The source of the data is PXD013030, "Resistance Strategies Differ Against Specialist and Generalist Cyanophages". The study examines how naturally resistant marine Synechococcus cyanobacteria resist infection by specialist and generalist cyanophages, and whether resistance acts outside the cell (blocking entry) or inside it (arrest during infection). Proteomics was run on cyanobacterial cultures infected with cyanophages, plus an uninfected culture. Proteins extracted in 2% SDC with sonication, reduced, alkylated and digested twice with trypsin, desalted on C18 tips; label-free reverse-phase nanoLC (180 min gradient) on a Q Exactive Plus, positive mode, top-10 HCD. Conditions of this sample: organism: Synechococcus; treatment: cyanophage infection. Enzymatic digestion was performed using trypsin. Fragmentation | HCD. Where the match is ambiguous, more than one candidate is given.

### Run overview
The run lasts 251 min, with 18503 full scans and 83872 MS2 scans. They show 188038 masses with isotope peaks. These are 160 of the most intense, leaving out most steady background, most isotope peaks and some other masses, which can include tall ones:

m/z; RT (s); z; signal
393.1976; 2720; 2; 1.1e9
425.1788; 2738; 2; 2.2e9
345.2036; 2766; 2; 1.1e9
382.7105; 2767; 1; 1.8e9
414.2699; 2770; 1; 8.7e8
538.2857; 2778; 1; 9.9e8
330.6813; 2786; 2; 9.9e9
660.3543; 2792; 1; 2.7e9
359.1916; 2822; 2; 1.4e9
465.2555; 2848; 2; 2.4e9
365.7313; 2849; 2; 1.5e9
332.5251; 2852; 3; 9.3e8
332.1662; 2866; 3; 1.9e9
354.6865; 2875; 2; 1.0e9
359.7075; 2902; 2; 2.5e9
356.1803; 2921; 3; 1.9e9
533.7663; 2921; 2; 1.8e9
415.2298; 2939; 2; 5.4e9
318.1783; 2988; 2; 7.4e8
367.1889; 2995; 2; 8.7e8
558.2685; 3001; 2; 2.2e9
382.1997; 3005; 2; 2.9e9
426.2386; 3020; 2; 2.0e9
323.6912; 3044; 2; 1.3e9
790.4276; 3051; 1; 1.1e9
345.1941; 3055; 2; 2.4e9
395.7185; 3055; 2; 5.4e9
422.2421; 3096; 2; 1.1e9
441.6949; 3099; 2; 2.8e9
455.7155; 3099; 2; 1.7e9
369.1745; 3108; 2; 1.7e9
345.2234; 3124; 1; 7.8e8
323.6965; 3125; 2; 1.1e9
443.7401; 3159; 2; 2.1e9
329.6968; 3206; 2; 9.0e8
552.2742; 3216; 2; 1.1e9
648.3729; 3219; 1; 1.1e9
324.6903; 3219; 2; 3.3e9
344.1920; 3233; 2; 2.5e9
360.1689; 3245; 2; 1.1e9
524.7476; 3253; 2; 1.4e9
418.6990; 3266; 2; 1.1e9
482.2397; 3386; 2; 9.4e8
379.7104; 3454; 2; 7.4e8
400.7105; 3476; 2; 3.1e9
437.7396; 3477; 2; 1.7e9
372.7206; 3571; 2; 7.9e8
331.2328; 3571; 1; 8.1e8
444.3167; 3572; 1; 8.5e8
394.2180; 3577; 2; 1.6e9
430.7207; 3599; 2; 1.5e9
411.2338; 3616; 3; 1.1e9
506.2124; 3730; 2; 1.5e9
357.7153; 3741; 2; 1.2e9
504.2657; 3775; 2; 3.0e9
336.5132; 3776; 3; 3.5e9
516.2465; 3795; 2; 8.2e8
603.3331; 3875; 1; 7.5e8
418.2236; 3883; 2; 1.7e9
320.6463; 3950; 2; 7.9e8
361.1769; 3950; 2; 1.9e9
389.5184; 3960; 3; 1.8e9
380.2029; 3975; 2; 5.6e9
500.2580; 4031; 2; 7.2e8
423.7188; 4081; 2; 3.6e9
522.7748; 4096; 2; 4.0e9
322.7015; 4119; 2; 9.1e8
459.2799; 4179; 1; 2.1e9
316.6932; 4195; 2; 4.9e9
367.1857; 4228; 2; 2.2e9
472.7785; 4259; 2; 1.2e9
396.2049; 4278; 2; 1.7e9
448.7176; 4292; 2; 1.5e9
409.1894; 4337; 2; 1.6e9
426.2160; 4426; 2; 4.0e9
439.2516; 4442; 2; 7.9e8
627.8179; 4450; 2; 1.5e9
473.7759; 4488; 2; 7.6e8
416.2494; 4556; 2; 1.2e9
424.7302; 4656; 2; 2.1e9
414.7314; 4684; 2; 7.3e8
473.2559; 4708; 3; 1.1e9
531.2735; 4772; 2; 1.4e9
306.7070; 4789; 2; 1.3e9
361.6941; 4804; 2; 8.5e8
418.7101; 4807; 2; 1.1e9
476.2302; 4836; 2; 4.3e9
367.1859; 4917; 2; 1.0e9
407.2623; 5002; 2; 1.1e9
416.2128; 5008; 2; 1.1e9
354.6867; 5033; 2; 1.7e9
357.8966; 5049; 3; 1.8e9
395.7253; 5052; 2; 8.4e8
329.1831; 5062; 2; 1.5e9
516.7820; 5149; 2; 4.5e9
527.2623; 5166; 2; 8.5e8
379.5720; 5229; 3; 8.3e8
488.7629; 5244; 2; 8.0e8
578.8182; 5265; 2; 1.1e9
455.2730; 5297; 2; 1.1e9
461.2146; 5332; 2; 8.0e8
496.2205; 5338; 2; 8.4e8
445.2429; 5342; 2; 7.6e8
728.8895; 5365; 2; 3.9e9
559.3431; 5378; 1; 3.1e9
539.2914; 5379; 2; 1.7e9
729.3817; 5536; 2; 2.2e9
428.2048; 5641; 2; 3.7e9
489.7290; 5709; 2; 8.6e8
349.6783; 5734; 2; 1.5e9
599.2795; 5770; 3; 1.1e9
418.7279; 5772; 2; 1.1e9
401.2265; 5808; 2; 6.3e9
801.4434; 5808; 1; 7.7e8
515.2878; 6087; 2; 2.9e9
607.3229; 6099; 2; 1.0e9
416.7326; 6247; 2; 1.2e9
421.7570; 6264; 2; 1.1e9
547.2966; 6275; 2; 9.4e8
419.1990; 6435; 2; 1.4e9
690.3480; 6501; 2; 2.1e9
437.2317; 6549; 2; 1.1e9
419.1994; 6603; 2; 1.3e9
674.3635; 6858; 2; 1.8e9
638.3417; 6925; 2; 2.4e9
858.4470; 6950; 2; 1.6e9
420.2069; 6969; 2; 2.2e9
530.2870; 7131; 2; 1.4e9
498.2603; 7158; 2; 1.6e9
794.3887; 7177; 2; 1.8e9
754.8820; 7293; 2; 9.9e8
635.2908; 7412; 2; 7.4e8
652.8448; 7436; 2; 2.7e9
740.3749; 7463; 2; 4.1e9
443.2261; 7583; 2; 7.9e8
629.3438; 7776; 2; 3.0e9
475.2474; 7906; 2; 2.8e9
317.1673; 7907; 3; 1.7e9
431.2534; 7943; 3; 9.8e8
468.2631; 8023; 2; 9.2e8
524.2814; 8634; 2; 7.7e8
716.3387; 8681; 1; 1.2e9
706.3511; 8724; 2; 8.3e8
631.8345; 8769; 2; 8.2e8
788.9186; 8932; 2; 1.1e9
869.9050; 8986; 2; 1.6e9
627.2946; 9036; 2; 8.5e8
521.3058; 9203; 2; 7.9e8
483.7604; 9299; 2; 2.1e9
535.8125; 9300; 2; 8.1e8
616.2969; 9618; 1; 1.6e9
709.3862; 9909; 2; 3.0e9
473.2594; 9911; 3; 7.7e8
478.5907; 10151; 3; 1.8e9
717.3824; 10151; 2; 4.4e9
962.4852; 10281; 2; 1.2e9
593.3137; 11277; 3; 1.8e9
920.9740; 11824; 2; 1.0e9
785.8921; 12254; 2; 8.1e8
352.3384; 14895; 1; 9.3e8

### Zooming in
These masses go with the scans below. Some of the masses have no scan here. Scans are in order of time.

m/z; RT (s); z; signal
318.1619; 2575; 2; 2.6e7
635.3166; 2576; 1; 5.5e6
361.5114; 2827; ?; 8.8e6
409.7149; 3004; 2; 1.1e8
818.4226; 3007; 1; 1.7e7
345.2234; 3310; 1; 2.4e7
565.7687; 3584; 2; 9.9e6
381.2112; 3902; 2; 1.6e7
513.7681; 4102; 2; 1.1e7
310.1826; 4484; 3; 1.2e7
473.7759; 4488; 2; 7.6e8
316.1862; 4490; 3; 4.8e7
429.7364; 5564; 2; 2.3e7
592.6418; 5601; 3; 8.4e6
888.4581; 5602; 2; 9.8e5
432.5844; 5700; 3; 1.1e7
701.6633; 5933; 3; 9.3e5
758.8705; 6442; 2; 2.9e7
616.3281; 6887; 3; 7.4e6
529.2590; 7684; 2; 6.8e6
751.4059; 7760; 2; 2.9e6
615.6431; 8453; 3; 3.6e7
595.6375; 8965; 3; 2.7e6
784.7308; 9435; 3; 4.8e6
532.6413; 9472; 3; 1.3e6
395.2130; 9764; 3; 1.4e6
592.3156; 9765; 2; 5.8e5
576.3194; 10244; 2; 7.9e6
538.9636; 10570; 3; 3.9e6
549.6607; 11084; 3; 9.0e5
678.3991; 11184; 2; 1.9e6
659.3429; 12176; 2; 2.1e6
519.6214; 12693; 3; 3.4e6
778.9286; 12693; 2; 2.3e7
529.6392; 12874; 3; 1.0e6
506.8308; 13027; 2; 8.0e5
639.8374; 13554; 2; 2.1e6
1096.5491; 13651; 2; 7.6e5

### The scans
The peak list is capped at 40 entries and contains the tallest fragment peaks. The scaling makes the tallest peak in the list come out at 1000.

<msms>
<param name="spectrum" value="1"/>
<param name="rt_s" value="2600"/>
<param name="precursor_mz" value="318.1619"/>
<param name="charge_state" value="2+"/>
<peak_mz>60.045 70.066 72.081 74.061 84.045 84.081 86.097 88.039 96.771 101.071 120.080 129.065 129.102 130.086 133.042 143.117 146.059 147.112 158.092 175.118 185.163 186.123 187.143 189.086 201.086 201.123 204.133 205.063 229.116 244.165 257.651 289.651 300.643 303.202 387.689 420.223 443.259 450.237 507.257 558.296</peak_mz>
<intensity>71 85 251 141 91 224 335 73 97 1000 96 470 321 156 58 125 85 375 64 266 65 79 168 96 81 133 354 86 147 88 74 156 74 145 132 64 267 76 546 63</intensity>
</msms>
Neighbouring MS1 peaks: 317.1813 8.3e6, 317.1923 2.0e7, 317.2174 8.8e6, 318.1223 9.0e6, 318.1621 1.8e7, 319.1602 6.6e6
Ranked matches:
#1 GAGM[Oxidation]VGK (prob. 0.99)
Marked peaks:
72.08,Imm-V
84.08,Imm-K-NH3
101.07,a(2)
129.07,b(2)
129.10,y(1)-H2O
130.09,y(1)-NH3
147.11,y(1)
158.09,a(3)
186.12,y(2)-H2O
204.13,y(2)
205.06,int GM[Oxidation]
257.65,y(6)-CH4SO^2
289.65,y(6)^2
303.20,y(3)
443.26,y(5)-CH4SO
450.24,y(4)
507.26,y(5)

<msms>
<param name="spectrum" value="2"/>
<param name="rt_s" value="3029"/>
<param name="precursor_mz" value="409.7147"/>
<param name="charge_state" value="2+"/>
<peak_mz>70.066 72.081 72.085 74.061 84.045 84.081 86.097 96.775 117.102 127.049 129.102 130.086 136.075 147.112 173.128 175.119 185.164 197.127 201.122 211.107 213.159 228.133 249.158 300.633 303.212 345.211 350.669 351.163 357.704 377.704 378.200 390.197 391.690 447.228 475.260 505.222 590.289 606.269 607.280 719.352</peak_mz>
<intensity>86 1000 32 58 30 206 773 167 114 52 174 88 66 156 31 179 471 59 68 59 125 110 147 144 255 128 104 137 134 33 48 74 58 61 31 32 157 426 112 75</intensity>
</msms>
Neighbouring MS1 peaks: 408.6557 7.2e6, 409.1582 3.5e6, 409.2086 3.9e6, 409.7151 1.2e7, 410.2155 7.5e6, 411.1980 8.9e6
Ranked matches:
#1 VLTDNEK (prob. 0.99)
Marked peaks:
72.08,Imm-V
74.06,Imm-T
84.05,Imm-E-H2O
84.08,Imm-K-NH3
86.10,Imm-L/I
129.10,y(1)-H2O
130.09,y(1)-NH3
147.11,y(1)
185.16,a(2)
213.16,b(2)
390.20,y(3)
505.22,y(4)
606.27,y(5)
719.35,y(6)

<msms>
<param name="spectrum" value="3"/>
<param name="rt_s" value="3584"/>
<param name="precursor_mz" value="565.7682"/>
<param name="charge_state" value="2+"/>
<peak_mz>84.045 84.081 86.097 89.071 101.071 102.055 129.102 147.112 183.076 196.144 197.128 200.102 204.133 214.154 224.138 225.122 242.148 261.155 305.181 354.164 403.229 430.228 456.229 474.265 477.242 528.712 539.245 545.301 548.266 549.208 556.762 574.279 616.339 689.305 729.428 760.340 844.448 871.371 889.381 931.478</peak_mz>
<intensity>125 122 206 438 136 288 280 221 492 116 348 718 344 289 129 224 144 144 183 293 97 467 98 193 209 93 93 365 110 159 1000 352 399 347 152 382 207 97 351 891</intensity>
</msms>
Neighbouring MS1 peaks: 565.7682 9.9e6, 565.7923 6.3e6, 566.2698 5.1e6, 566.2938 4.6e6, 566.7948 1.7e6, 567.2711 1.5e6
Ranked matches:
#1 QLEADGSPEGK (prob. 0.99)
Marked peaks:
84.05,Imm-E-H2O
84.08,Imm-K-NH3
86.10,Imm-L/I
101.07,a(1)
102.06,Imm-E
129.10,y(1)-H2O
147.11,y(1)
204.13,y(2)
214.15,a(2)
224.14,b(2)-H2O
225.12,b(2)-NH3
242.15,b(2)
354.16,b(3)-NH3
430.23,y(4)
539.25,b(5)-H2O
556.76,parent-H2O^2
574.28,y(6)
689.31,y(7)
760.34,y(8)
871.37,y(9)-H2O
889.38,y(9)
Looks chimeric with: AQSDLAAAQQK, charge 2, m/z 565.79; its peaks: b(2) 200.10, y(3) 403.23, y(4) 474.27, y(5) 545.30, y(6) 616.34, y(8) 844.45, y(9) 931.48

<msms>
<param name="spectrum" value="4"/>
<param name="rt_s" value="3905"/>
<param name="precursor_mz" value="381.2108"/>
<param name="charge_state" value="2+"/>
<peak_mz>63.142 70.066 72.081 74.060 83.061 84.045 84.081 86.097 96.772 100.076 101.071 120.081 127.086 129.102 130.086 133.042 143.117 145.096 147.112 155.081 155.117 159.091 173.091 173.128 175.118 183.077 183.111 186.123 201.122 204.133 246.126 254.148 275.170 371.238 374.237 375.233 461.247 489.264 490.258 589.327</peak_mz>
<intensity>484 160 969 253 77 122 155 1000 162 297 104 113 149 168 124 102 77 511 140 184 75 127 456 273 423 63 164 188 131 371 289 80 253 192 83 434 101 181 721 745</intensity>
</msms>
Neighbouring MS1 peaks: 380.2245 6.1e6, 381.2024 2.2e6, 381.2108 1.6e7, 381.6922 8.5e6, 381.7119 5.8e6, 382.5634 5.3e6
Ranked matches:
#1 ATVDSIR (prob. 0.98)
Marked peaks:
72.08,Imm-V
74.06,Imm-T
86.10,Imm-L/I
145.10,a(2)
155.08,b(2)-H2O
173.09,b(2)
173.13,int TV-CO
175.12,y(1)
183.11,int TV-H2O
201.12,int TV
254.15,b(3)-H2O
375.23,y(3)
490.26,y(4)
589.33,y(5)

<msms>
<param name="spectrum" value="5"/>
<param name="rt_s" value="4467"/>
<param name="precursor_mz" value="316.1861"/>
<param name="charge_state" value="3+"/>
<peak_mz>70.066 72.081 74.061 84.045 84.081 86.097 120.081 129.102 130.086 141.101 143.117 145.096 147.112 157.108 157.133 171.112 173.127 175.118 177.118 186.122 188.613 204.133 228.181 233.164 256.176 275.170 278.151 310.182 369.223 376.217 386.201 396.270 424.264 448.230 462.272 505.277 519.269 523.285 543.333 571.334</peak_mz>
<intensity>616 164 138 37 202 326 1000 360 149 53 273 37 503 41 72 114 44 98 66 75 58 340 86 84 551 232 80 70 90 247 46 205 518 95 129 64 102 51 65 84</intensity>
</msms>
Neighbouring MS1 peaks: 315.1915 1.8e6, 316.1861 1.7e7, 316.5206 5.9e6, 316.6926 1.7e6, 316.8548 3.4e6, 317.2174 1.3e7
Ranked matches:
#1 RVPAFTAGK (prob. 0.99)
Marked peaks:
70.07,Imm-P
72.08,Imm-V
74.06,y(1)^2
84.08,Imm-K-NH3
120.08,b(2)-NH3^2
129.10,y(1)-H2O
130.09,y(1)-NH3
147.11,y(1)
177.12,b(3)^2
186.12,y(2)-H2O
188.61,y(4)^2
204.13,y(2)
228.18,a(2)
256.18,b(2)
275.17,y(3)
310.18,parent-H2O^3
376.22,y(4)
396.27,a(4)
424.26,b(4)
505.28,y(5)-H2O
523.29,y(5)
543.33,a(5)
571.33,b(5)

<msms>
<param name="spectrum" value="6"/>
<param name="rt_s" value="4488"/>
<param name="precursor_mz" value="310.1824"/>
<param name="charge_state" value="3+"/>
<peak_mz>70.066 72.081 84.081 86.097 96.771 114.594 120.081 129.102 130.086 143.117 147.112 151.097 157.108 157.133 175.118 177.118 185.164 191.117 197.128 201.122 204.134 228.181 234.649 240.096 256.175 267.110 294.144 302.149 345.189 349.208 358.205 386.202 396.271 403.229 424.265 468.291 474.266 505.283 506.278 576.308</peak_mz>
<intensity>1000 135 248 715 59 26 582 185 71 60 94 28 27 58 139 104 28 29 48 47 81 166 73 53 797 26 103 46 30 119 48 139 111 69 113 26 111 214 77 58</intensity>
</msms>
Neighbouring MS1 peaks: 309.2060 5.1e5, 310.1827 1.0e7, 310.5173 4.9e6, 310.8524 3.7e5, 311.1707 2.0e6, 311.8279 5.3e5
Against scan 5, this peptide measures about 18.01 Da lighter. The peaks in common include scan 5's b(2), b(3)^2, b(4), y(1) and y(2). Moved by the same mass: scan 5's y(4) to 358.21.
Ranked matches:
#1 RVPAFT[Dehydrated]AGK (prob. 0.85)
Marked peaks:
70.07,Imm-P
72.08,Imm-V
84.08,Imm-K-NH3
120.08,b(2)-NH3^2
129.10,y(1)-H2O
130.09,y(1)-NH3
147.11,y(1)
177.12,b(3)^2
197.13,int VP
204.13,y(2)
228.18,a(2)
256.18,b(2)
302.15,int AFT[Dehydrated]
358.21,y(4)
396.27,a(4)
424.27,b(4)
576.31,y(6)

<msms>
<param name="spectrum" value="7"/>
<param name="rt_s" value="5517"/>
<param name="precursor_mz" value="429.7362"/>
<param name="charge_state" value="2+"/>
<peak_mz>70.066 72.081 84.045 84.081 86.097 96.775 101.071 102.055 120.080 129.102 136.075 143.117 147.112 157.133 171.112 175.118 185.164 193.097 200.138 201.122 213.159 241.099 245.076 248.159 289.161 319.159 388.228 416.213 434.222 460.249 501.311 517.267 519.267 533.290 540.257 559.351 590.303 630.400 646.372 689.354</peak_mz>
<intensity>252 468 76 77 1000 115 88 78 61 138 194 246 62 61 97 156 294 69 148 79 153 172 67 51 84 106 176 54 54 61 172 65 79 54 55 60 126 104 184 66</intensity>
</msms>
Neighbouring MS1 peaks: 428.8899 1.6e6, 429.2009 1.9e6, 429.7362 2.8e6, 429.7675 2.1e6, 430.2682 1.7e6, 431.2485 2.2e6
Ranked matches:
#1 EDILVNR (prob. 0.85)
Marked peaks:
72.08,Imm-V
84.05,Imm-E-H2O
86.10,Imm-L/I
102.06,a(1)
175.12,y(1)
245.08,b(2)
289.16,y(2)
388.23,y(3)
501.31,y(4)

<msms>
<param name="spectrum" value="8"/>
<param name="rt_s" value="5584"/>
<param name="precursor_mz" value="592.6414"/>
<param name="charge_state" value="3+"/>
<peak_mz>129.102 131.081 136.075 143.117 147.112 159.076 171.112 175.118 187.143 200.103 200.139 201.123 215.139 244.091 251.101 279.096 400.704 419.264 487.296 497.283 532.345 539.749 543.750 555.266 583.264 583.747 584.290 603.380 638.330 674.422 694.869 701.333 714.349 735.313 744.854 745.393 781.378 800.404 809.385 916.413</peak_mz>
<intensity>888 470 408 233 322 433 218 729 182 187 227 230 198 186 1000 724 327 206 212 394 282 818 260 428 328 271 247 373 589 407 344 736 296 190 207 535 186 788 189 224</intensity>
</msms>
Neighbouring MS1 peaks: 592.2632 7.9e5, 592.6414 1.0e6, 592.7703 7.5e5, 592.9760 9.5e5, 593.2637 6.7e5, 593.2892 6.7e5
Ranked matches:
#1 SAQTLTEDQQAALSK[Carbamidomethyl]K (prob. 0.75)
Marked peaks:
129.10,y(1)-H2O
131.08,a(2)
147.11,y(1)
159.08,b(2)
419.26,y(3)
532.35,y(4)
603.38,y(5)
638.33,y(11)^2
674.42,y(6)
694.87,y(12)^2
745.39,y(13)^2

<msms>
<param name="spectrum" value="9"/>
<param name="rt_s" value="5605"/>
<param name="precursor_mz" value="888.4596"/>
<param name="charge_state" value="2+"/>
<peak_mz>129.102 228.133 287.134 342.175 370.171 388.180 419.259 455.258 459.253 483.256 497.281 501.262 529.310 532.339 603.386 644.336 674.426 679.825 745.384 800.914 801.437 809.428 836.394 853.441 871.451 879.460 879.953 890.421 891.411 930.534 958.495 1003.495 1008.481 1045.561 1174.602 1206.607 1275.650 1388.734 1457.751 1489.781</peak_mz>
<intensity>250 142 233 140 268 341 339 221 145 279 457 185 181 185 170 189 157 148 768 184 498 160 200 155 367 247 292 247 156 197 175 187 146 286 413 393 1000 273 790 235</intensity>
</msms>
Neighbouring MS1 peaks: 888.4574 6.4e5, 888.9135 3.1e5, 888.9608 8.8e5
Ranked matches:
#1 SAQTLTEDQQAALSK[Carbamidomethyl]K (prob. 0.75)
Marked peaks:
129.10,y(1)-H2O
287.13,b(3)
370.17,b(4)-H2O
388.18,b(4)
419.26,y(3)
483.26,b(5)-H2O
501.26,b(5)
532.34,y(4)
603.39,y(5)
800.91,y(14)-NH3^2
809.43,y(14)^2
879.46,parent-H2O^2
879.95,parent-NH3^2
930.53,y(8)
1045.56,y(9)
1174.60,y(10)
1275.65,y(11)
1388.73,y(12)
1489.78,y(13)

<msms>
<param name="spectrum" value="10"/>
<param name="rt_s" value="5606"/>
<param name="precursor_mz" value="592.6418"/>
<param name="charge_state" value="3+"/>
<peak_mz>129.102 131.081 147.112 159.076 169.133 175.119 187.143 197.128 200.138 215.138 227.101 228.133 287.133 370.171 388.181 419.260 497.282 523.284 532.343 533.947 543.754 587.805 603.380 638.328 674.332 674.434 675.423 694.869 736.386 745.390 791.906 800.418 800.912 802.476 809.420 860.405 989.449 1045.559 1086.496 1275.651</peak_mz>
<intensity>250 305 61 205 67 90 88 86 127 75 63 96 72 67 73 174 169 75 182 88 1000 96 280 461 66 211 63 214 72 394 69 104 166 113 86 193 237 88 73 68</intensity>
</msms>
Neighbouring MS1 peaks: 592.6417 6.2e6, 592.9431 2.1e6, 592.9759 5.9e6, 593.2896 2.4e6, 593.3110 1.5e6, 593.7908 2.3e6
Ranked matches:
#1 SAQTLTEDQQAALSK[Carbamidomethyl]K (prob. 0.75)
Marked peaks:
129.10,y(1)-H2O
131.08,a(2)
147.11,y(1)
159.08,b(2)
187.14,int TL-CO
197.13,int TL-H2O
215.14,int TL
287.13,b(3)
370.17,b(4)-H2O
388.18,b(4)
419.26,y(3)
523.28,y(9)^2
532.34,y(4)
587.81,y(10)^2
603.38,y(5)
638.33,y(11)^2
694.87,y(12)^2
736.39,y(13)-H2O^2
745.39,y(13)^2
800.42,y(14)-H2O^2
800.91,y(14)-NH3^2
802.48,y(7)
809.42,y(14)^2
1045.56,y(9)
1275.65,y(11)

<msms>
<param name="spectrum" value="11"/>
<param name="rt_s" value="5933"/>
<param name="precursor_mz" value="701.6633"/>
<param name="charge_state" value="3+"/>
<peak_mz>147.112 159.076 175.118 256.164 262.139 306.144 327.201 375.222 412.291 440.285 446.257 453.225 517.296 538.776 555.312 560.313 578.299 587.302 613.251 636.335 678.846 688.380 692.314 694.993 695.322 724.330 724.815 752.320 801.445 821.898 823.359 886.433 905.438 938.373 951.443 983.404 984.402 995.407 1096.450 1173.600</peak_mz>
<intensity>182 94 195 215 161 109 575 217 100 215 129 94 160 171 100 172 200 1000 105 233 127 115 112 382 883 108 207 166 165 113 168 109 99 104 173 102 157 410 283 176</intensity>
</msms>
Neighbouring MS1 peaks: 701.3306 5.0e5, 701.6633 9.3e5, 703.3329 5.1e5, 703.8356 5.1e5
Ranked matches:
#1 QAMQSELDRHPGDPYASAK picked at isotope +2 (prob. 0.80)
Marked peaks:
147.11,y(1)
453.23,y(9)^2
636.34,y(6)
694.99,parent-H2O^3
695.32,parent-NH3^3
724.33,b(13)-H2O^2
724.82,b(13)-NH3^2
821.90,y(15)^2
905.44,y(9)
951.44,y(17)^2

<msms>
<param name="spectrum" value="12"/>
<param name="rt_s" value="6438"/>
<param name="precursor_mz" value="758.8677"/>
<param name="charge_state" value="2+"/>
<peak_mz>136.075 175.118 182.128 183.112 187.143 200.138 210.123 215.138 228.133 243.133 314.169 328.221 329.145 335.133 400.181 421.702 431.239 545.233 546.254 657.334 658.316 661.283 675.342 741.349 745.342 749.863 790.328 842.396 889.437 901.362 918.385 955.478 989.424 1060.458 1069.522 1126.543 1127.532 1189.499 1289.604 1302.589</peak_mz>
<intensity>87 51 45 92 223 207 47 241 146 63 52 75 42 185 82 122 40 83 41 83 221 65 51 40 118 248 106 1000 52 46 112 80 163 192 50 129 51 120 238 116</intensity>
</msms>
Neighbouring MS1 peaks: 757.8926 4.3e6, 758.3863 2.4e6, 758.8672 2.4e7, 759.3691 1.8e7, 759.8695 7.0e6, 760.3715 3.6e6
Ranked matches:
#1 TILEAAQEDDQQR (prob. 0.99)
Marked peaks:
175.12,y(1)
187.14,a(2)
215.14,b(2)
314.17,int LEA
328.22,b(3)
329.15,int AQE
400.18,int EAAQ
546.25,y(4)
661.28,y(5)
749.86,parent-H2O^2
790.33,y(6)
901.36,y(7)-NH3
918.39,y(7)
989.42,y(8)
1060.46,y(9)
1189.50,y(10)
1302.59,y(11)
Looks chimeric with: QVYGNLPPTENER, charge 2, m/z 758.87; its peaks: b(2) 228.13, b(6) 675.34, y(6) 745.34, y(7) 842.40, y(8) 955.48, y(9) 1069.52, y(10) 1126.54, y(11) 1289.60

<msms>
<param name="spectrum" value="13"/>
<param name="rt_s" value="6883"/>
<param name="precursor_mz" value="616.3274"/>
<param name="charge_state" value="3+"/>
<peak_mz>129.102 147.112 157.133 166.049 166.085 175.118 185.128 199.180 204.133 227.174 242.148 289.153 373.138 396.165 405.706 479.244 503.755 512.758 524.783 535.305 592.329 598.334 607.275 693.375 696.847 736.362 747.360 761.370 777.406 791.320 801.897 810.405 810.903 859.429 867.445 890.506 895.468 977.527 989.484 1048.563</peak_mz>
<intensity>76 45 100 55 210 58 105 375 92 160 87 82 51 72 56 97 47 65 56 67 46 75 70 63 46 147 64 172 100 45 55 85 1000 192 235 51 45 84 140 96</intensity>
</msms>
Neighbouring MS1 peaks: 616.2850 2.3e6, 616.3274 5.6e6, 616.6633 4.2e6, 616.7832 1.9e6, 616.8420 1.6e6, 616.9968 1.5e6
Ranked matches:
#1 LLVERPEDTTTLSTSGK (prob. 0.99)
Marked peaks:
129.10,y(1)-H2O
147.11,y(1)
199.18,a(2)
204.13,y(2)
227.17,b(2)
479.24,y(5)
592.33,y(6)
693.38,y(7)
696.85,y(13)^2
761.37,y(14)^2
801.90,y(15)-H2O^2
810.90,y(15)^2
867.45,y(16)^2
895.47,y(9)

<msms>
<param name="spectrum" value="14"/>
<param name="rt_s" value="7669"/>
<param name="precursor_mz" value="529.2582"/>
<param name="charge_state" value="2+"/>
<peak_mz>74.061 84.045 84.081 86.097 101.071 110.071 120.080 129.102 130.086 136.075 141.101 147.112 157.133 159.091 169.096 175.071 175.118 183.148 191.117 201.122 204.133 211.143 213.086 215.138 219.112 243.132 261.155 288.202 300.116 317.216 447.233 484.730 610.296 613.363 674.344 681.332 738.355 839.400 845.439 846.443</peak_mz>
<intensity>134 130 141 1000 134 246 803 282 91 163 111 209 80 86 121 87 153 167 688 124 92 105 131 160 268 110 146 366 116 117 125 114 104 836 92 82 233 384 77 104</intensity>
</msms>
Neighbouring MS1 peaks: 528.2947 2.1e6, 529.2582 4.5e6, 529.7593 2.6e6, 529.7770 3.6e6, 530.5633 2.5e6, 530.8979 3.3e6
Ranked matches:
#1 AFTGAYWNK (prob. 0.99)
Marked peaks:
74.06,Imm-T
84.08,Imm-K-NH3
120.08,Imm-F
129.10,y(1)-H2O
130.09,y(1)-NH3
136.08,Imm-Y
147.11,y(1)
159.09,Imm-W
191.12,a(2)
219.11,b(2)
261.16,y(2)
447.23,y(3)
484.73,y(8)-H2O^2
610.30,y(4)
681.33,y(5)
738.36,y(6)
839.40,y(7)

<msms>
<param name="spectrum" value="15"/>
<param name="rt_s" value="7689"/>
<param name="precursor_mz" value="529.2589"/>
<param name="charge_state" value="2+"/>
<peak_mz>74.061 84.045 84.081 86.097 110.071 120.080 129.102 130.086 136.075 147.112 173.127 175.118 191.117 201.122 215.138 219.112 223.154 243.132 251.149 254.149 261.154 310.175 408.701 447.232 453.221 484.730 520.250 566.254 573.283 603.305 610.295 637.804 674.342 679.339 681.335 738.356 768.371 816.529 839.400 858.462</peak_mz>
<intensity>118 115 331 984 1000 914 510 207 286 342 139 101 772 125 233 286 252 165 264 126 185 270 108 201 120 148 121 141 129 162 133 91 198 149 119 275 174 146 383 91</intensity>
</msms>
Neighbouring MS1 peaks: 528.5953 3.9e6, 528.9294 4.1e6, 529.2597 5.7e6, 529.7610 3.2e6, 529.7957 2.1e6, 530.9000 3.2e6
The same precursor as scan 14 and at about the same time. Recurring here: scan 14's b(2), y(1), y(2), y(3), y(4), y(5), y(6) and y(7).
Ranked matches:
#1 AFTGAYWNK (prob. 0.99)
Marked peaks:
74.06,Imm-T
84.08,Imm-K-NH3
120.08,Imm-F
129.10,y(1)-H2O
130.09,y(1)-NH3
136.08,Imm-Y
147.11,y(1)
191.12,a(2)
219.11,b(2)
261.15,y(2)
447.23,y(3)
484.73,y(8)-H2O^2
520.25,parent-H2O^2
610.30,y(4)
681.34,y(5)
738.36,y(6)
839.40,y(7)

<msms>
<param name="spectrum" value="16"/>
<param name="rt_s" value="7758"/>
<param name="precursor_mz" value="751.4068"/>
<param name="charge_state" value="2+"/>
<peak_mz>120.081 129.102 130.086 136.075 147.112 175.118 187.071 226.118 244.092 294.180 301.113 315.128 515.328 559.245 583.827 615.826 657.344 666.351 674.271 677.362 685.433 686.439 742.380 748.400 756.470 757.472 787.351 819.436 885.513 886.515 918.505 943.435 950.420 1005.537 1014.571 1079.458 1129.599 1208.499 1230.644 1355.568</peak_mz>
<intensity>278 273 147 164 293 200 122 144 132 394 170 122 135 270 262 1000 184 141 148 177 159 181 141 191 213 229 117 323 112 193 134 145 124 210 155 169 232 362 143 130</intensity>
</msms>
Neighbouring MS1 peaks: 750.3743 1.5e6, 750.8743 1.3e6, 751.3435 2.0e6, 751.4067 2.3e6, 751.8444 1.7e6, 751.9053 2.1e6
Ranked matches:
#1 LGTPGASVAAGVNLM[Oxidation]K (prob. 0.99)
Marked peaks:
129.10,y(1)-H2O
130.09,y(1)-NH3
147.11,y(1)
226.12,int PGA
583.83,y(13)-CH4SO^2
615.83,y(13)^2
657.34,y(14)-H2O^2
666.35,y(14)^2
677.36,y(6)
748.40,y(7)
819.44,y(8)
918.51,y(9)
1005.54,y(10)
1230.64,y(13)

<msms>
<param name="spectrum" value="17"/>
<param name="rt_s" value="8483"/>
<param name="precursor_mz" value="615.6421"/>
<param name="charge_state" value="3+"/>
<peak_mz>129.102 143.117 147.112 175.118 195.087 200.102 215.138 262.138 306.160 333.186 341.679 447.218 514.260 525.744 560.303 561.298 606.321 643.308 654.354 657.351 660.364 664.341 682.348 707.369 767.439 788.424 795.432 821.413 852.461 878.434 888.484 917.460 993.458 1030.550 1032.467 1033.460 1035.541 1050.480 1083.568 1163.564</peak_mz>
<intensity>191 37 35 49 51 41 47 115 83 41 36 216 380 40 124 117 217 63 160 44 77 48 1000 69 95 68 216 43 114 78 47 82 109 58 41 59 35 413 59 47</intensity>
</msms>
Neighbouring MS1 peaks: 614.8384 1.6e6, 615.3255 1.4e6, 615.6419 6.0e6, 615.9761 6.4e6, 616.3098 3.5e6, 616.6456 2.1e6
Ranked matches:
#1 LGSQKGE[Dehydrated]IEADEAAM[Oxidation]IGK (prob. 0.25)
#2 LGS[Dehydrated]QKGEIEADEAAM[Oxidation]IGK (prob. 0.15)
The site of the modification is ambiguous.
Marked peaks for the first candidate:
129.10,y(1)-H2O
143.12,a(2)
147.11,y(1)
341.68,b(7)^2
525.74,y(10)^2
606.32,y(6)
654.35,a(7)
664.34,b(7)-H2O
682.35,b(7)
767.44,a(8)
795.43,b(8)
1032.47,y(10)-H2O
1033.46,y(10)-NH3
1050.48,y(10)
1163.56,y(11)

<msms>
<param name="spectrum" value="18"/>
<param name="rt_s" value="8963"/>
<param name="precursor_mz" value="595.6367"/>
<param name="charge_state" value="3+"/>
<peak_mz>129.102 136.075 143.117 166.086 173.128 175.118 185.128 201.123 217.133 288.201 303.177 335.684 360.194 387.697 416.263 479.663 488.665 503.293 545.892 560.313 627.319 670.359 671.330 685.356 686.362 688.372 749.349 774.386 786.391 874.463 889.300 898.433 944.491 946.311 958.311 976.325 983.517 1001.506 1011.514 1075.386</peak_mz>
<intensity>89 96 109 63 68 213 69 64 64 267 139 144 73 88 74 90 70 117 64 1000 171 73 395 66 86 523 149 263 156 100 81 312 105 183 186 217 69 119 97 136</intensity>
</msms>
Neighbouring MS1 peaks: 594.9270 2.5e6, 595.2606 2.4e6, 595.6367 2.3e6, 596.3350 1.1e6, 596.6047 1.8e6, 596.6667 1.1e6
Ranked matches:
#1 [Carbamidomethyl]-VRDDQLGGIFSHDIR (prob. 0.40)
#2 VRDD[Carbamidomethyl]QLGGIFSHDIR (prob. 0.10)
#3 VRD[Carbamidomethyl]DQLGGIFSHDIR (prob. 0.10)
The site of the modification is ambiguous.
Marked peaks for the first candidate:
129.10,a(1)
175.12,y(1)
288.20,y(2)
387.70,y(6)^2
627.32,y(5)
749.35,b(13)^2
774.39,y(6)
898.43,b(8)
944.49,y(8)
983.52,a(9)
1001.51,y(9)
1011.51,b(9)

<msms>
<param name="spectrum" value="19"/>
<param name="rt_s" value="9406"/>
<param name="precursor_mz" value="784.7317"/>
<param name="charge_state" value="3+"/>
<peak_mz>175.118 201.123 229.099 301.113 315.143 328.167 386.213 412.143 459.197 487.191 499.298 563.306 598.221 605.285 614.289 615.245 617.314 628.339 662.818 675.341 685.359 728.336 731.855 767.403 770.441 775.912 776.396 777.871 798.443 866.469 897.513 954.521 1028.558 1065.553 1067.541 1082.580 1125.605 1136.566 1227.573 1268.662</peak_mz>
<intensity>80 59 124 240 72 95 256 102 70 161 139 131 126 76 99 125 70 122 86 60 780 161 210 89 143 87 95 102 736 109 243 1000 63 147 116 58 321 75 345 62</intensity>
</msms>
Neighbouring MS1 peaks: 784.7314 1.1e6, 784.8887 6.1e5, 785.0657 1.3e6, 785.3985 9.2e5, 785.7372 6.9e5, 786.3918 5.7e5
Ranked matches:
#1 VEGERPVVGGSC[Carbamidomethyl]PMVIGELPGGR (prob. 0.99)
Marked peaks:
175.12,y(1)
201.12,a(2)
229.10,int PM
328.17,int PMV
386.21,y(4)
499.30,y(5)
563.31,y(11)^2
605.29,b(12)-H2O^2
614.29,b(12)^2
628.34,y(6)
662.82,b(13)^2
685.36,y(7)
728.34,b(14)^2
767.40,b(7)
777.87,b(15)^2
798.44,y(8)
866.47,b(8)
897.51,y(9)
1028.56,y(10)
1067.54,b(11)
1125.61,y(11)
1227.57,b(12)

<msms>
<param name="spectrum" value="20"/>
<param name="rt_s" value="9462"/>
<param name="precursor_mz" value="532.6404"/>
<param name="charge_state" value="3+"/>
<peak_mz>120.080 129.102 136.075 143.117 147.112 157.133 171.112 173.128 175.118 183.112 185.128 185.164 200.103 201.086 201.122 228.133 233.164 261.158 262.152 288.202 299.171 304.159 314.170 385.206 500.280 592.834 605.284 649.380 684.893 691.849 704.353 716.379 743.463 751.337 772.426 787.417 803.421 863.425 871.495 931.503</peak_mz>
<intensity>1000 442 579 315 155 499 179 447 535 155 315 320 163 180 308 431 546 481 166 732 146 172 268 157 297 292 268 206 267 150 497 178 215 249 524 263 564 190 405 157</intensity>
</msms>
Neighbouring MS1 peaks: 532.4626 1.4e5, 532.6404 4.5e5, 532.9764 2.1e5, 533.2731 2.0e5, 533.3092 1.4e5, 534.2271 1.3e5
Ranked matches:
#1 AGVALAEIVSK[Carbamidomethyl]PDLR (prob. 0.75)
Marked peaks:
175.12,y(1)
228.13,b(3)
288.20,y(2)
299.17,b(4)
314.17,int LAE
385.21,int ALAE
500.28,y(4)
592.83,y(10)^2
649.38,y(11)^2
684.89,y(12)^2
772.43,y(6)
871.50,y(7)

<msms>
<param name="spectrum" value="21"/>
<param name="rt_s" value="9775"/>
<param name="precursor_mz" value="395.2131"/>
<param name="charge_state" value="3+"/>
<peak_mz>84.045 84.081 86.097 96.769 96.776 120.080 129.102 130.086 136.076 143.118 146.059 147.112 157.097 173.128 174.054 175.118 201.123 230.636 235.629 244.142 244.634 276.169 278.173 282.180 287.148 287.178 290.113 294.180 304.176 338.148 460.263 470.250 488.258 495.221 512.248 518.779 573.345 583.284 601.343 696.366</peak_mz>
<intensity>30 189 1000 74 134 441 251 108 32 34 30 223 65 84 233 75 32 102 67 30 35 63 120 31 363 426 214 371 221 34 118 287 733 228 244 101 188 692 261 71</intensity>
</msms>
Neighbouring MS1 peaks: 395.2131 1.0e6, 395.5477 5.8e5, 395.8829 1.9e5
Ranked matches:
#1 FRPSLAW[Dioxidation]FK (prob. 0.90)
Marked peaks:
84.08,Imm-K-NH3
86.10,Imm-L/I
120.08,Imm-F
129.10,y(1)-H2O
130.09,y(1)-NH3
147.11,y(1)
173.13,int SL-CO
201.12,int SL
235.63,b(4)-H2O^2
244.63,b(4)^2
276.17,y(2)-H2O
287.15,b(2)-NH3
290.11,int AW[Dioxidation]
294.18,y(2)
304.18,b(2)
460.26,a(4)
470.25,b(4)-H2O
488.26,b(4)
495.22,y(3)-NH3
512.25,y(3)
518.78,y(8)^2
573.35,a(5)
583.28,y(4)
601.34,b(5)
696.37,y(5)

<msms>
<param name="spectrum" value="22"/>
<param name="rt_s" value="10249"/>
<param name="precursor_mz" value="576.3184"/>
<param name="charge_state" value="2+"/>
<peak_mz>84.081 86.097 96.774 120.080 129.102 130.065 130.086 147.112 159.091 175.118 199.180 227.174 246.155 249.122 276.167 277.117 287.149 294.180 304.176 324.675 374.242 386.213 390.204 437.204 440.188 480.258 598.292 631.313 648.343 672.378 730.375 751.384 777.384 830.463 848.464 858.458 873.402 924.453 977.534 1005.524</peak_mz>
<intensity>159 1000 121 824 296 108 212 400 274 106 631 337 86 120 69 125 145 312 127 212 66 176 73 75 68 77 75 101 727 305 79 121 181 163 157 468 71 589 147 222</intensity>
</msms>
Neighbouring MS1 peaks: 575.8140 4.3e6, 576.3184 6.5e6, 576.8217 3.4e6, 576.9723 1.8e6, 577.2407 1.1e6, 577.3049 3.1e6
Against scan 21, this peptide measures about 32.00 Da lighter. The peaks in common include that scan's b(2), y(1) and y(2). Moved by the same mass: that scan's y(3) to 480.26.
Ranked matches:
#1 FRPSLAWFK (prob. 0.99)
Marked peaks:
84.08,Imm-K-NH3
86.10,Imm-L/I
120.08,Imm-F
129.10,y(1)-H2O
130.09,y(1)-NH3
147.11,y(1)
159.09,Imm-W
276.17,y(2)-H2O
287.15,b(2)-NH3
294.18,y(2)
304.18,b(2)
480.26,y(3)
672.38,b(6)
830.46,a(7)
848.46,y(7)
858.46,b(7)
977.53,a(8)
1005.52,b(8)

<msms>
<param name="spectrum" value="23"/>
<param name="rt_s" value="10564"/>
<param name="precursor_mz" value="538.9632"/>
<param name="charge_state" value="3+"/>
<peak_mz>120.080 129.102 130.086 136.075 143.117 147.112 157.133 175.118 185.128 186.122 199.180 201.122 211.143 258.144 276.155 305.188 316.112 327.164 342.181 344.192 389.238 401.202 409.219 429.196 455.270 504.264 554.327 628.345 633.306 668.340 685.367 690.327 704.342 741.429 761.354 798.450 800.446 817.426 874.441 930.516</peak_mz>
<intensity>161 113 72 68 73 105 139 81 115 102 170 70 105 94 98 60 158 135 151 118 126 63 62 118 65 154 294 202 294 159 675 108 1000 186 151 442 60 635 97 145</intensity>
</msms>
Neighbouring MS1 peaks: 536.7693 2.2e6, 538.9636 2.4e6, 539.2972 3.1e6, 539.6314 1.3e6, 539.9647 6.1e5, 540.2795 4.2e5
Ranked matches:
#1 [Carbamidomethyl]-TGKPLMIIAEDIEK (prob. 0.40)
#2 TGK[Carbamidomethyl]PLMIIAEDIEK (prob. 0.30)
The site of the modification is ambiguous.
Marked peaks for the first candidate:
129.10,y(1)-H2O
130.09,y(1)-NH3
147.11,y(1)
157.13,int IA-CO
185.13,int IA
186.12,int GK
211.14,int PL
258.14,y(2)-H2O
276.16,y(2)
316.11,int AED
327.16,b(3)-NH3
342.18,int PLM
344.19,b(3)
389.24,y(3)
409.22,y(7)^2
429.20,int IAED
455.27,int PLMI
504.26,y(4)
554.33,b(5)
633.31,y(5)
668.34,b(6)-NH3
685.37,b(6)
704.34,y(6)
798.45,b(7)
817.43,y(7)
930.52,y(8)

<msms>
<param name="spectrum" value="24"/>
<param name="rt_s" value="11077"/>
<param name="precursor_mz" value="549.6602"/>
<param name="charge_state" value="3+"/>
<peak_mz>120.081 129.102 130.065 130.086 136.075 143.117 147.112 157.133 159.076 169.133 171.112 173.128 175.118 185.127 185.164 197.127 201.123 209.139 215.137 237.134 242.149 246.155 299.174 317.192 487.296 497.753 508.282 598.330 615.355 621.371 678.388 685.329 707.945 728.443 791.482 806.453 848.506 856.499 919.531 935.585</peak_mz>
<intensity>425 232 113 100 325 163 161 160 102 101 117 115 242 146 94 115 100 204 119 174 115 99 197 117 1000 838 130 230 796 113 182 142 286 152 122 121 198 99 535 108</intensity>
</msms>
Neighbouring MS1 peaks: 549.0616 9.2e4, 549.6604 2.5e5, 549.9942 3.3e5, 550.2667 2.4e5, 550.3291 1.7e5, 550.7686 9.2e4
Ranked matches:
#1 SLGHIIGIGAIQGLAAR (prob. 0.99)
Marked peaks:
143.12,int LG-CO
157.13,int AI-CO
171.11,int LG
173.13,a(2)
175.12,y(1)
185.13,int AI
201.12,b(2)
242.15,int IQ
246.16,y(2)
317.19,y(3)
487.30,y(5)
508.28,b(5)
598.33,y(6)-NH3
615.36,y(6)
621.37,b(6)
678.39,b(7)
728.44,y(7)
791.48,b(8)
848.51,b(9)
856.50,y(9)
919.53,b(10)

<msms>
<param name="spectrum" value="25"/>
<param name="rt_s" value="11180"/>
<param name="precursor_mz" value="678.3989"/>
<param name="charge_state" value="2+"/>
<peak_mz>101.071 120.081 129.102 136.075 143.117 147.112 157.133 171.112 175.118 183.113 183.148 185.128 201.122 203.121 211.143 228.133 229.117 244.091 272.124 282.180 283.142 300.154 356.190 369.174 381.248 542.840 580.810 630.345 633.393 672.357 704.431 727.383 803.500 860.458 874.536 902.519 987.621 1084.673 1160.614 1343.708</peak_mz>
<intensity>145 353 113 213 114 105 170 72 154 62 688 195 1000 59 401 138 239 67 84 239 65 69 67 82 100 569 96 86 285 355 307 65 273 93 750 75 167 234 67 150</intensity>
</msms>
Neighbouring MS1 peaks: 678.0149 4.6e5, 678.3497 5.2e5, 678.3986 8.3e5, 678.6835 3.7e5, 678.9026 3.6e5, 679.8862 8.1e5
Ranked matches:
#1 GDVPIAVAPLYLK (prob. 0.99)
Marked peaks:
129.10,y(1)-H2O
136.08,Imm-Y
147.11,y(1)
272.12,b(3)
282.18,int PIA
369.17,b(4)
381.25,int VPIA
542.84,y(10)^2
633.39,y(5)
704.43,y(6)
803.50,y(7)
874.54,y(8)
987.62,y(9)
1084.67,y(10)

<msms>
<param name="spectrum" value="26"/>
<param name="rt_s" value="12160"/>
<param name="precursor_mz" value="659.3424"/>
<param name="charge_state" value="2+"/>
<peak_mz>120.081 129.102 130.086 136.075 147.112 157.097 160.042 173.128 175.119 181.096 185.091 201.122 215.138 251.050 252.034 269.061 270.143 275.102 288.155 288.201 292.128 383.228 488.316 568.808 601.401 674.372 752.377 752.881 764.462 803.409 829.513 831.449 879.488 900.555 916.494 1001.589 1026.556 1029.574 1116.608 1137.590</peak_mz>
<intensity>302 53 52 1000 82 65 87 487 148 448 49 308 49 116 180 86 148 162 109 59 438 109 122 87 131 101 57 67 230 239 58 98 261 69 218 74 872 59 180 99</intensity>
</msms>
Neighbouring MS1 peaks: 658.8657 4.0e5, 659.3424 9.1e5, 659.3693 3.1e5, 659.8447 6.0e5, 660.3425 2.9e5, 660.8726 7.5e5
Ranked matches:
#1 YQFDYLTVLR (prob. 0.99)
Marked peaks:
120.08,Imm-F
136.08,Imm-Y
173.13,int TV-CO
175.12,y(1)
201.12,int TV
215.14,int LT
275.10,b(2)-NH3
288.20,y(2)
292.13,b(2)
488.32,y(4)
568.81,y(9)-H2O^2
601.40,y(5)
764.46,y(6)
879.49,y(7)
1026.56,y(8)
1137.59,y(9)-NH3

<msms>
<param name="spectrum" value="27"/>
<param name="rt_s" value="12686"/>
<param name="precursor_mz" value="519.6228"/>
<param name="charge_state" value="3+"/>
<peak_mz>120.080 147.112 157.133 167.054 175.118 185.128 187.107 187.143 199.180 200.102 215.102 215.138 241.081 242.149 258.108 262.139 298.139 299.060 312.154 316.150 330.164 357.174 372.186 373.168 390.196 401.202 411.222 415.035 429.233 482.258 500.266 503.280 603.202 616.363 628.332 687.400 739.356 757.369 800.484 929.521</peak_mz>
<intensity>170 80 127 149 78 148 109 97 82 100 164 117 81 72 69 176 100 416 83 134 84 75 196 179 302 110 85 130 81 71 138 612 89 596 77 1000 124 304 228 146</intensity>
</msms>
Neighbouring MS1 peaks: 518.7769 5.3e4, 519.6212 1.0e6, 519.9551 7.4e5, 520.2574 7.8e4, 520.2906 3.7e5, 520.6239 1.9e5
Ranked matches:
#1 VDTLAQELALLQDK (prob. 0.99)
Marked peaks:
147.11,y(1)
157.13,int LA-CO
185.13,int LA
187.11,a(2)
187.14,int TL-CO
200.10,int AQ
215.10,b(2)
215.14,int TL
242.15,int LQ
258.11,int QE
262.14,y(2)
298.14,b(3)-H2O
312.15,int DTL-H2O
316.15,b(3)
330.16,int DTL
357.17,int LQD
372.19,y(3)-H2O
373.17,y(3)-NH3
390.20,y(3)
401.20,int DTLA
411.22,b(4)-H2O
429.23,b(4)
482.26,b(5)-H2O
500.27,b(5)
503.28,y(4)
616.36,y(5)
628.33,b(6)
687.40,y(6)
739.36,b(7)-H2O
757.37,b(7)
800.48,y(7)
929.52,y(8)

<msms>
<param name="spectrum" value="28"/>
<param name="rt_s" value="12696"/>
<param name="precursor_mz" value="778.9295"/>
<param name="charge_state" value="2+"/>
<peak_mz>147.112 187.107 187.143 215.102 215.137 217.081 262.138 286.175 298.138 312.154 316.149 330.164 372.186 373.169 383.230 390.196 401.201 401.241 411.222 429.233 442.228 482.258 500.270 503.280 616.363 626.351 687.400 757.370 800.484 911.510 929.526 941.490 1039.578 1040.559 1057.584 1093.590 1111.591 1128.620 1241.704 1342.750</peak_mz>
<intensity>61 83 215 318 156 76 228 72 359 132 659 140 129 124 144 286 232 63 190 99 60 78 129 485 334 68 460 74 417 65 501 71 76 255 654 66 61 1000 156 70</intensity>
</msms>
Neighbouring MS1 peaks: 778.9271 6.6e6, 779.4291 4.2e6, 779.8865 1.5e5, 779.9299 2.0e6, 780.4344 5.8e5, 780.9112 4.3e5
The same neutral mass as scan 27, in a different charge state and at about the same time. Recurring here: that scan's y(1), y(2), y(3), y(4), y(5), y(6), y(7) and y(8).
Ranked matches:
#1 VDTLAQELALLQDK (prob. 0.99)
Marked peaks:
147.11,y(1)
187.11,a(2)
187.14,int TL-CO
215.10,b(2)
215.14,int TL
217.08,int DT
262.14,y(2)
286.18,int TLA
298.14,b(3)-H2O
312.15,int DTL-H2O
316.15,b(3)
330.16,int DTL
372.19,y(3)-H2O
373.17,y(3)-NH3
390.20,y(3)
401.20,int DTLA
401.24,a(4)
411.22,b(4)-H2O
429.23,b(4)
442.23,int LAQE
482.26,b(5)-H2O
500.27,b(5)
503.28,y(4)
616.36,y(5)
687.40,y(6)
757.37,b(7)
800.48,y(7)
911.51,y(8)-H2O
929.53,y(8)
941.49,b(9)
1039.58,y(9)-H2O
1040.56,y(9)-NH3
1057.58,y(9)
1111.59,y(10)-NH3
1128.62,y(10)
1241.70,y(11)
1342.75,y(12)

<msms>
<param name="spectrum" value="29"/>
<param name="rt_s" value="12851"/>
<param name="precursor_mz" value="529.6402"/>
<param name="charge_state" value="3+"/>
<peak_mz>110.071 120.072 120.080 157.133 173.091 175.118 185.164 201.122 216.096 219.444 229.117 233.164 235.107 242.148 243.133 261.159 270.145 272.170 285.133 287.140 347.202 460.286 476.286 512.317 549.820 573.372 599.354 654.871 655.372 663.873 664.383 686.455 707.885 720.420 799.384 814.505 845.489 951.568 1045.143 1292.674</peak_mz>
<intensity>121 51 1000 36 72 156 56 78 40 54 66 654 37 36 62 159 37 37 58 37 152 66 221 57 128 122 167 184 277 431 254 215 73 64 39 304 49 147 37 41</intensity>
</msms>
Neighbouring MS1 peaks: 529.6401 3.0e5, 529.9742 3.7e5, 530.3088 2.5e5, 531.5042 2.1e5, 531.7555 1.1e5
Ranked matches:
#1 FLEVFHQLLITAR (prob. 0.99)
Marked peaks:
110.07,Imm-H
120.08,Imm-F
173.09,int TA
175.12,y(1)
201.12,int EV-CO
229.12,int EV
233.16,a(2)
242.15,int QL
243.13,int LE
261.16,b(2)
285.13,int FH
347.20,y(3)
460.29,y(4)
476.29,y(8)^2
549.82,y(9)^2
573.37,y(5)
599.35,y(10)^2
654.87,y(11)-H2O^2
655.37,y(11)-NH3^2
663.87,y(11)^2
686.46,y(6)
720.42,y(12)^2
814.51,y(7)
951.57,y(8)

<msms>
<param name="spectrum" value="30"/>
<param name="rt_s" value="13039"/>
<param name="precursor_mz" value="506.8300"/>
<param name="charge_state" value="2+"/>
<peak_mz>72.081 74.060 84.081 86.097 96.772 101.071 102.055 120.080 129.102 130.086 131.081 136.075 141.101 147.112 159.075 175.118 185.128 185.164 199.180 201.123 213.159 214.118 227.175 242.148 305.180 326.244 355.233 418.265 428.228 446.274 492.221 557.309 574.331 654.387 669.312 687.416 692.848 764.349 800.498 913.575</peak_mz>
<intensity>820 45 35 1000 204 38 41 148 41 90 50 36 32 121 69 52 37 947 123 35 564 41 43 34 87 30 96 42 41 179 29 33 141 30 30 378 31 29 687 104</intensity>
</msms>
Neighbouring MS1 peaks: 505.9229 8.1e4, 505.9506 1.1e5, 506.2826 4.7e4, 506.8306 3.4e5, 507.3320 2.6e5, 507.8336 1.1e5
Ranked matches:
#1 VLILQWLK (prob. 0.99)
Marked peaks:
72.08,Imm-V
84.08,Imm-K-NH3
86.10,Imm-L/I
101.07,Imm-Q
129.10,y(1)-H2O
130.09,y(1)-NH3
147.11,y(1)
185.16,a(2)
199.18,int LI-CO
213.16,b(2)
227.18,int LI
242.15,int LQ
326.24,b(3)
355.23,int ILQ
428.23,int LQW
446.27,y(3)
557.31,y(4)-NH3
574.33,y(4)
687.42,y(5)
800.50,y(6)
913.58,y(7)

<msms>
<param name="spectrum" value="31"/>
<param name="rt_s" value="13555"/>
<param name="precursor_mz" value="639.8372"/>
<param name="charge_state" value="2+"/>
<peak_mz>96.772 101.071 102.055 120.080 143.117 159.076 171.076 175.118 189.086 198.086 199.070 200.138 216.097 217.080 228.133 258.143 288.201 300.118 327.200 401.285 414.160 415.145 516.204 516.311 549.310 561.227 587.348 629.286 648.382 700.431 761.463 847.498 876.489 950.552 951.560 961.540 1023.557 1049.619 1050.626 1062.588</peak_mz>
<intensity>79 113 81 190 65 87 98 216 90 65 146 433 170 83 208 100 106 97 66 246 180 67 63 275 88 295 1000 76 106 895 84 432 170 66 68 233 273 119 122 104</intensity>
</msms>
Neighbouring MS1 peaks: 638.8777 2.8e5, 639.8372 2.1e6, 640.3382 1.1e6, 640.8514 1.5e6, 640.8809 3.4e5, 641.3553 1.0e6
Ranked matches:
#1 ESTNFLADLLR (prob. 0.99)
Marked peaks:
102.06,a(1)
120.08,Imm-F
175.12,y(1)
189.09,a(2)
198.09,int TN-H2O
199.07,b(2)-H2O
216.10,int TN
217.08,b(2)
288.20,y(2)
300.12,b(3)-H2O
401.29,y(3)
414.16,b(4)-H2O
415.15,b(4)-NH3
516.31,y(4)
561.23,b(5)-H2O
587.35,y(5)
700.43,y(6)
847.50,y(7)
961.54,y(8)
1062.59,y(9)

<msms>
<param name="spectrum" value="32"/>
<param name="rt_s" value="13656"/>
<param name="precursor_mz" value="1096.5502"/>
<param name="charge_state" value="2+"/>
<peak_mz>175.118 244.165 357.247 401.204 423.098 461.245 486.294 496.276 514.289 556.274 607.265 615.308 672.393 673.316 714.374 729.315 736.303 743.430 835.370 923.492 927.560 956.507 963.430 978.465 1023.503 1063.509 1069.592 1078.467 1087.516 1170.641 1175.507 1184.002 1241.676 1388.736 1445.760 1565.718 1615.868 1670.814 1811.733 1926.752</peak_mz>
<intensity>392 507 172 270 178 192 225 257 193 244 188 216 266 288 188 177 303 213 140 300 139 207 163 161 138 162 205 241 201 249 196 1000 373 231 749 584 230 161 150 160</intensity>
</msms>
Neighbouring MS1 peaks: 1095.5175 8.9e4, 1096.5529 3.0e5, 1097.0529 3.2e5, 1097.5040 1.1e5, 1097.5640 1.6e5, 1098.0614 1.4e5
Ranked matches:
#1 GFAGDEGLGFADQALASVELPK (prob. 0.99)
Marked peaks:
244.17,y(2)
357.25,y(3)
486.29,y(4)
672.39,y(6)
714.37,y(14)-H2O^2
729.32,b(8)-H2O
743.43,y(7)
927.56,y(9)
1170.64,y(11)
1241.68,y(12)
1388.74,y(13)
1445.76,y(14)
1615.87,y(16)

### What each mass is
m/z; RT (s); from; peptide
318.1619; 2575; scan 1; GAGM[Oxidation]VGK
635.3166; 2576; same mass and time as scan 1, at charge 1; GAGM[Oxidation]VGK
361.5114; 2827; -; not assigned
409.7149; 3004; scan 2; VLTDNEK
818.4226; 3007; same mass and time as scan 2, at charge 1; VLTDNEK
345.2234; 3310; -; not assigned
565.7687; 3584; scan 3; QLEADGSPEGK
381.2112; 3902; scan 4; ATVDSIR
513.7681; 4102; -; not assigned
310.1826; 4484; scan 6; RVPAFT[Dehydrated]AGK
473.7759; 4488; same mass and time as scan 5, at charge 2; RVPAFTAGK
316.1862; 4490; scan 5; RVPAFTAGK
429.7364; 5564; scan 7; EDILVNR
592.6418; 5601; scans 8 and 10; SAQTLTEDQQAALSK[Carbamidomethyl]K (uncertain)
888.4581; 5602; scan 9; SAQTLTEDQQAALSK[Carbamidomethyl]K (uncertain)
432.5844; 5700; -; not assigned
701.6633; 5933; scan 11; QAMQSELDRHPGDPYASAK picked at isotope +2 (uncertain)
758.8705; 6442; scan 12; TILEAAQEDDQQR
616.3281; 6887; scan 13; LLVERPEDTTTLSTSGK
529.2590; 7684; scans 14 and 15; AFTGAYWNK
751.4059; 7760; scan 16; LGTPGASVAAGVNLM[Oxidation]K
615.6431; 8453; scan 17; LGSQKGE[Dehydrated]IEADEAAM[Oxidation]IGK (only a guess)
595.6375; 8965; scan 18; [Carbamidomethyl]-VRDDQLGGIFSHDIR (only a guess)
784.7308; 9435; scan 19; VEGERPVVGGSC[Carbamidomethyl]PMVIGELPGGR
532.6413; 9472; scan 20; AGVALAEIVSK[Carbamidomethyl]PDLR (uncertain)
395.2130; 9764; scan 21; FRPSLAW[Dioxidation]FK
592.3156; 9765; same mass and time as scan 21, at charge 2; FRPSLAW[Dioxidation]FK
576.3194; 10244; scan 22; FRPSLAWFK
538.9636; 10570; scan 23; [Carbamidomethyl]-TGKPLMIIAEDIEK (only a guess)
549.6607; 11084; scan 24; SLGHIIGIGAIQGLAAR
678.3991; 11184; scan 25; GDVPIAVAPLYLK
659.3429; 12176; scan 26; YQFDYLTVLR
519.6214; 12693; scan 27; VDTLAQELALLQDK
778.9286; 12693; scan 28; VDTLAQELALLQDK
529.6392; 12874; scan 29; FLEVFHQLLITAR
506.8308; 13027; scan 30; VLILQWLK
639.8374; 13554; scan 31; ESTNFLADLLR
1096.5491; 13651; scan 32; GFAGDEGLGFADQALASVELPK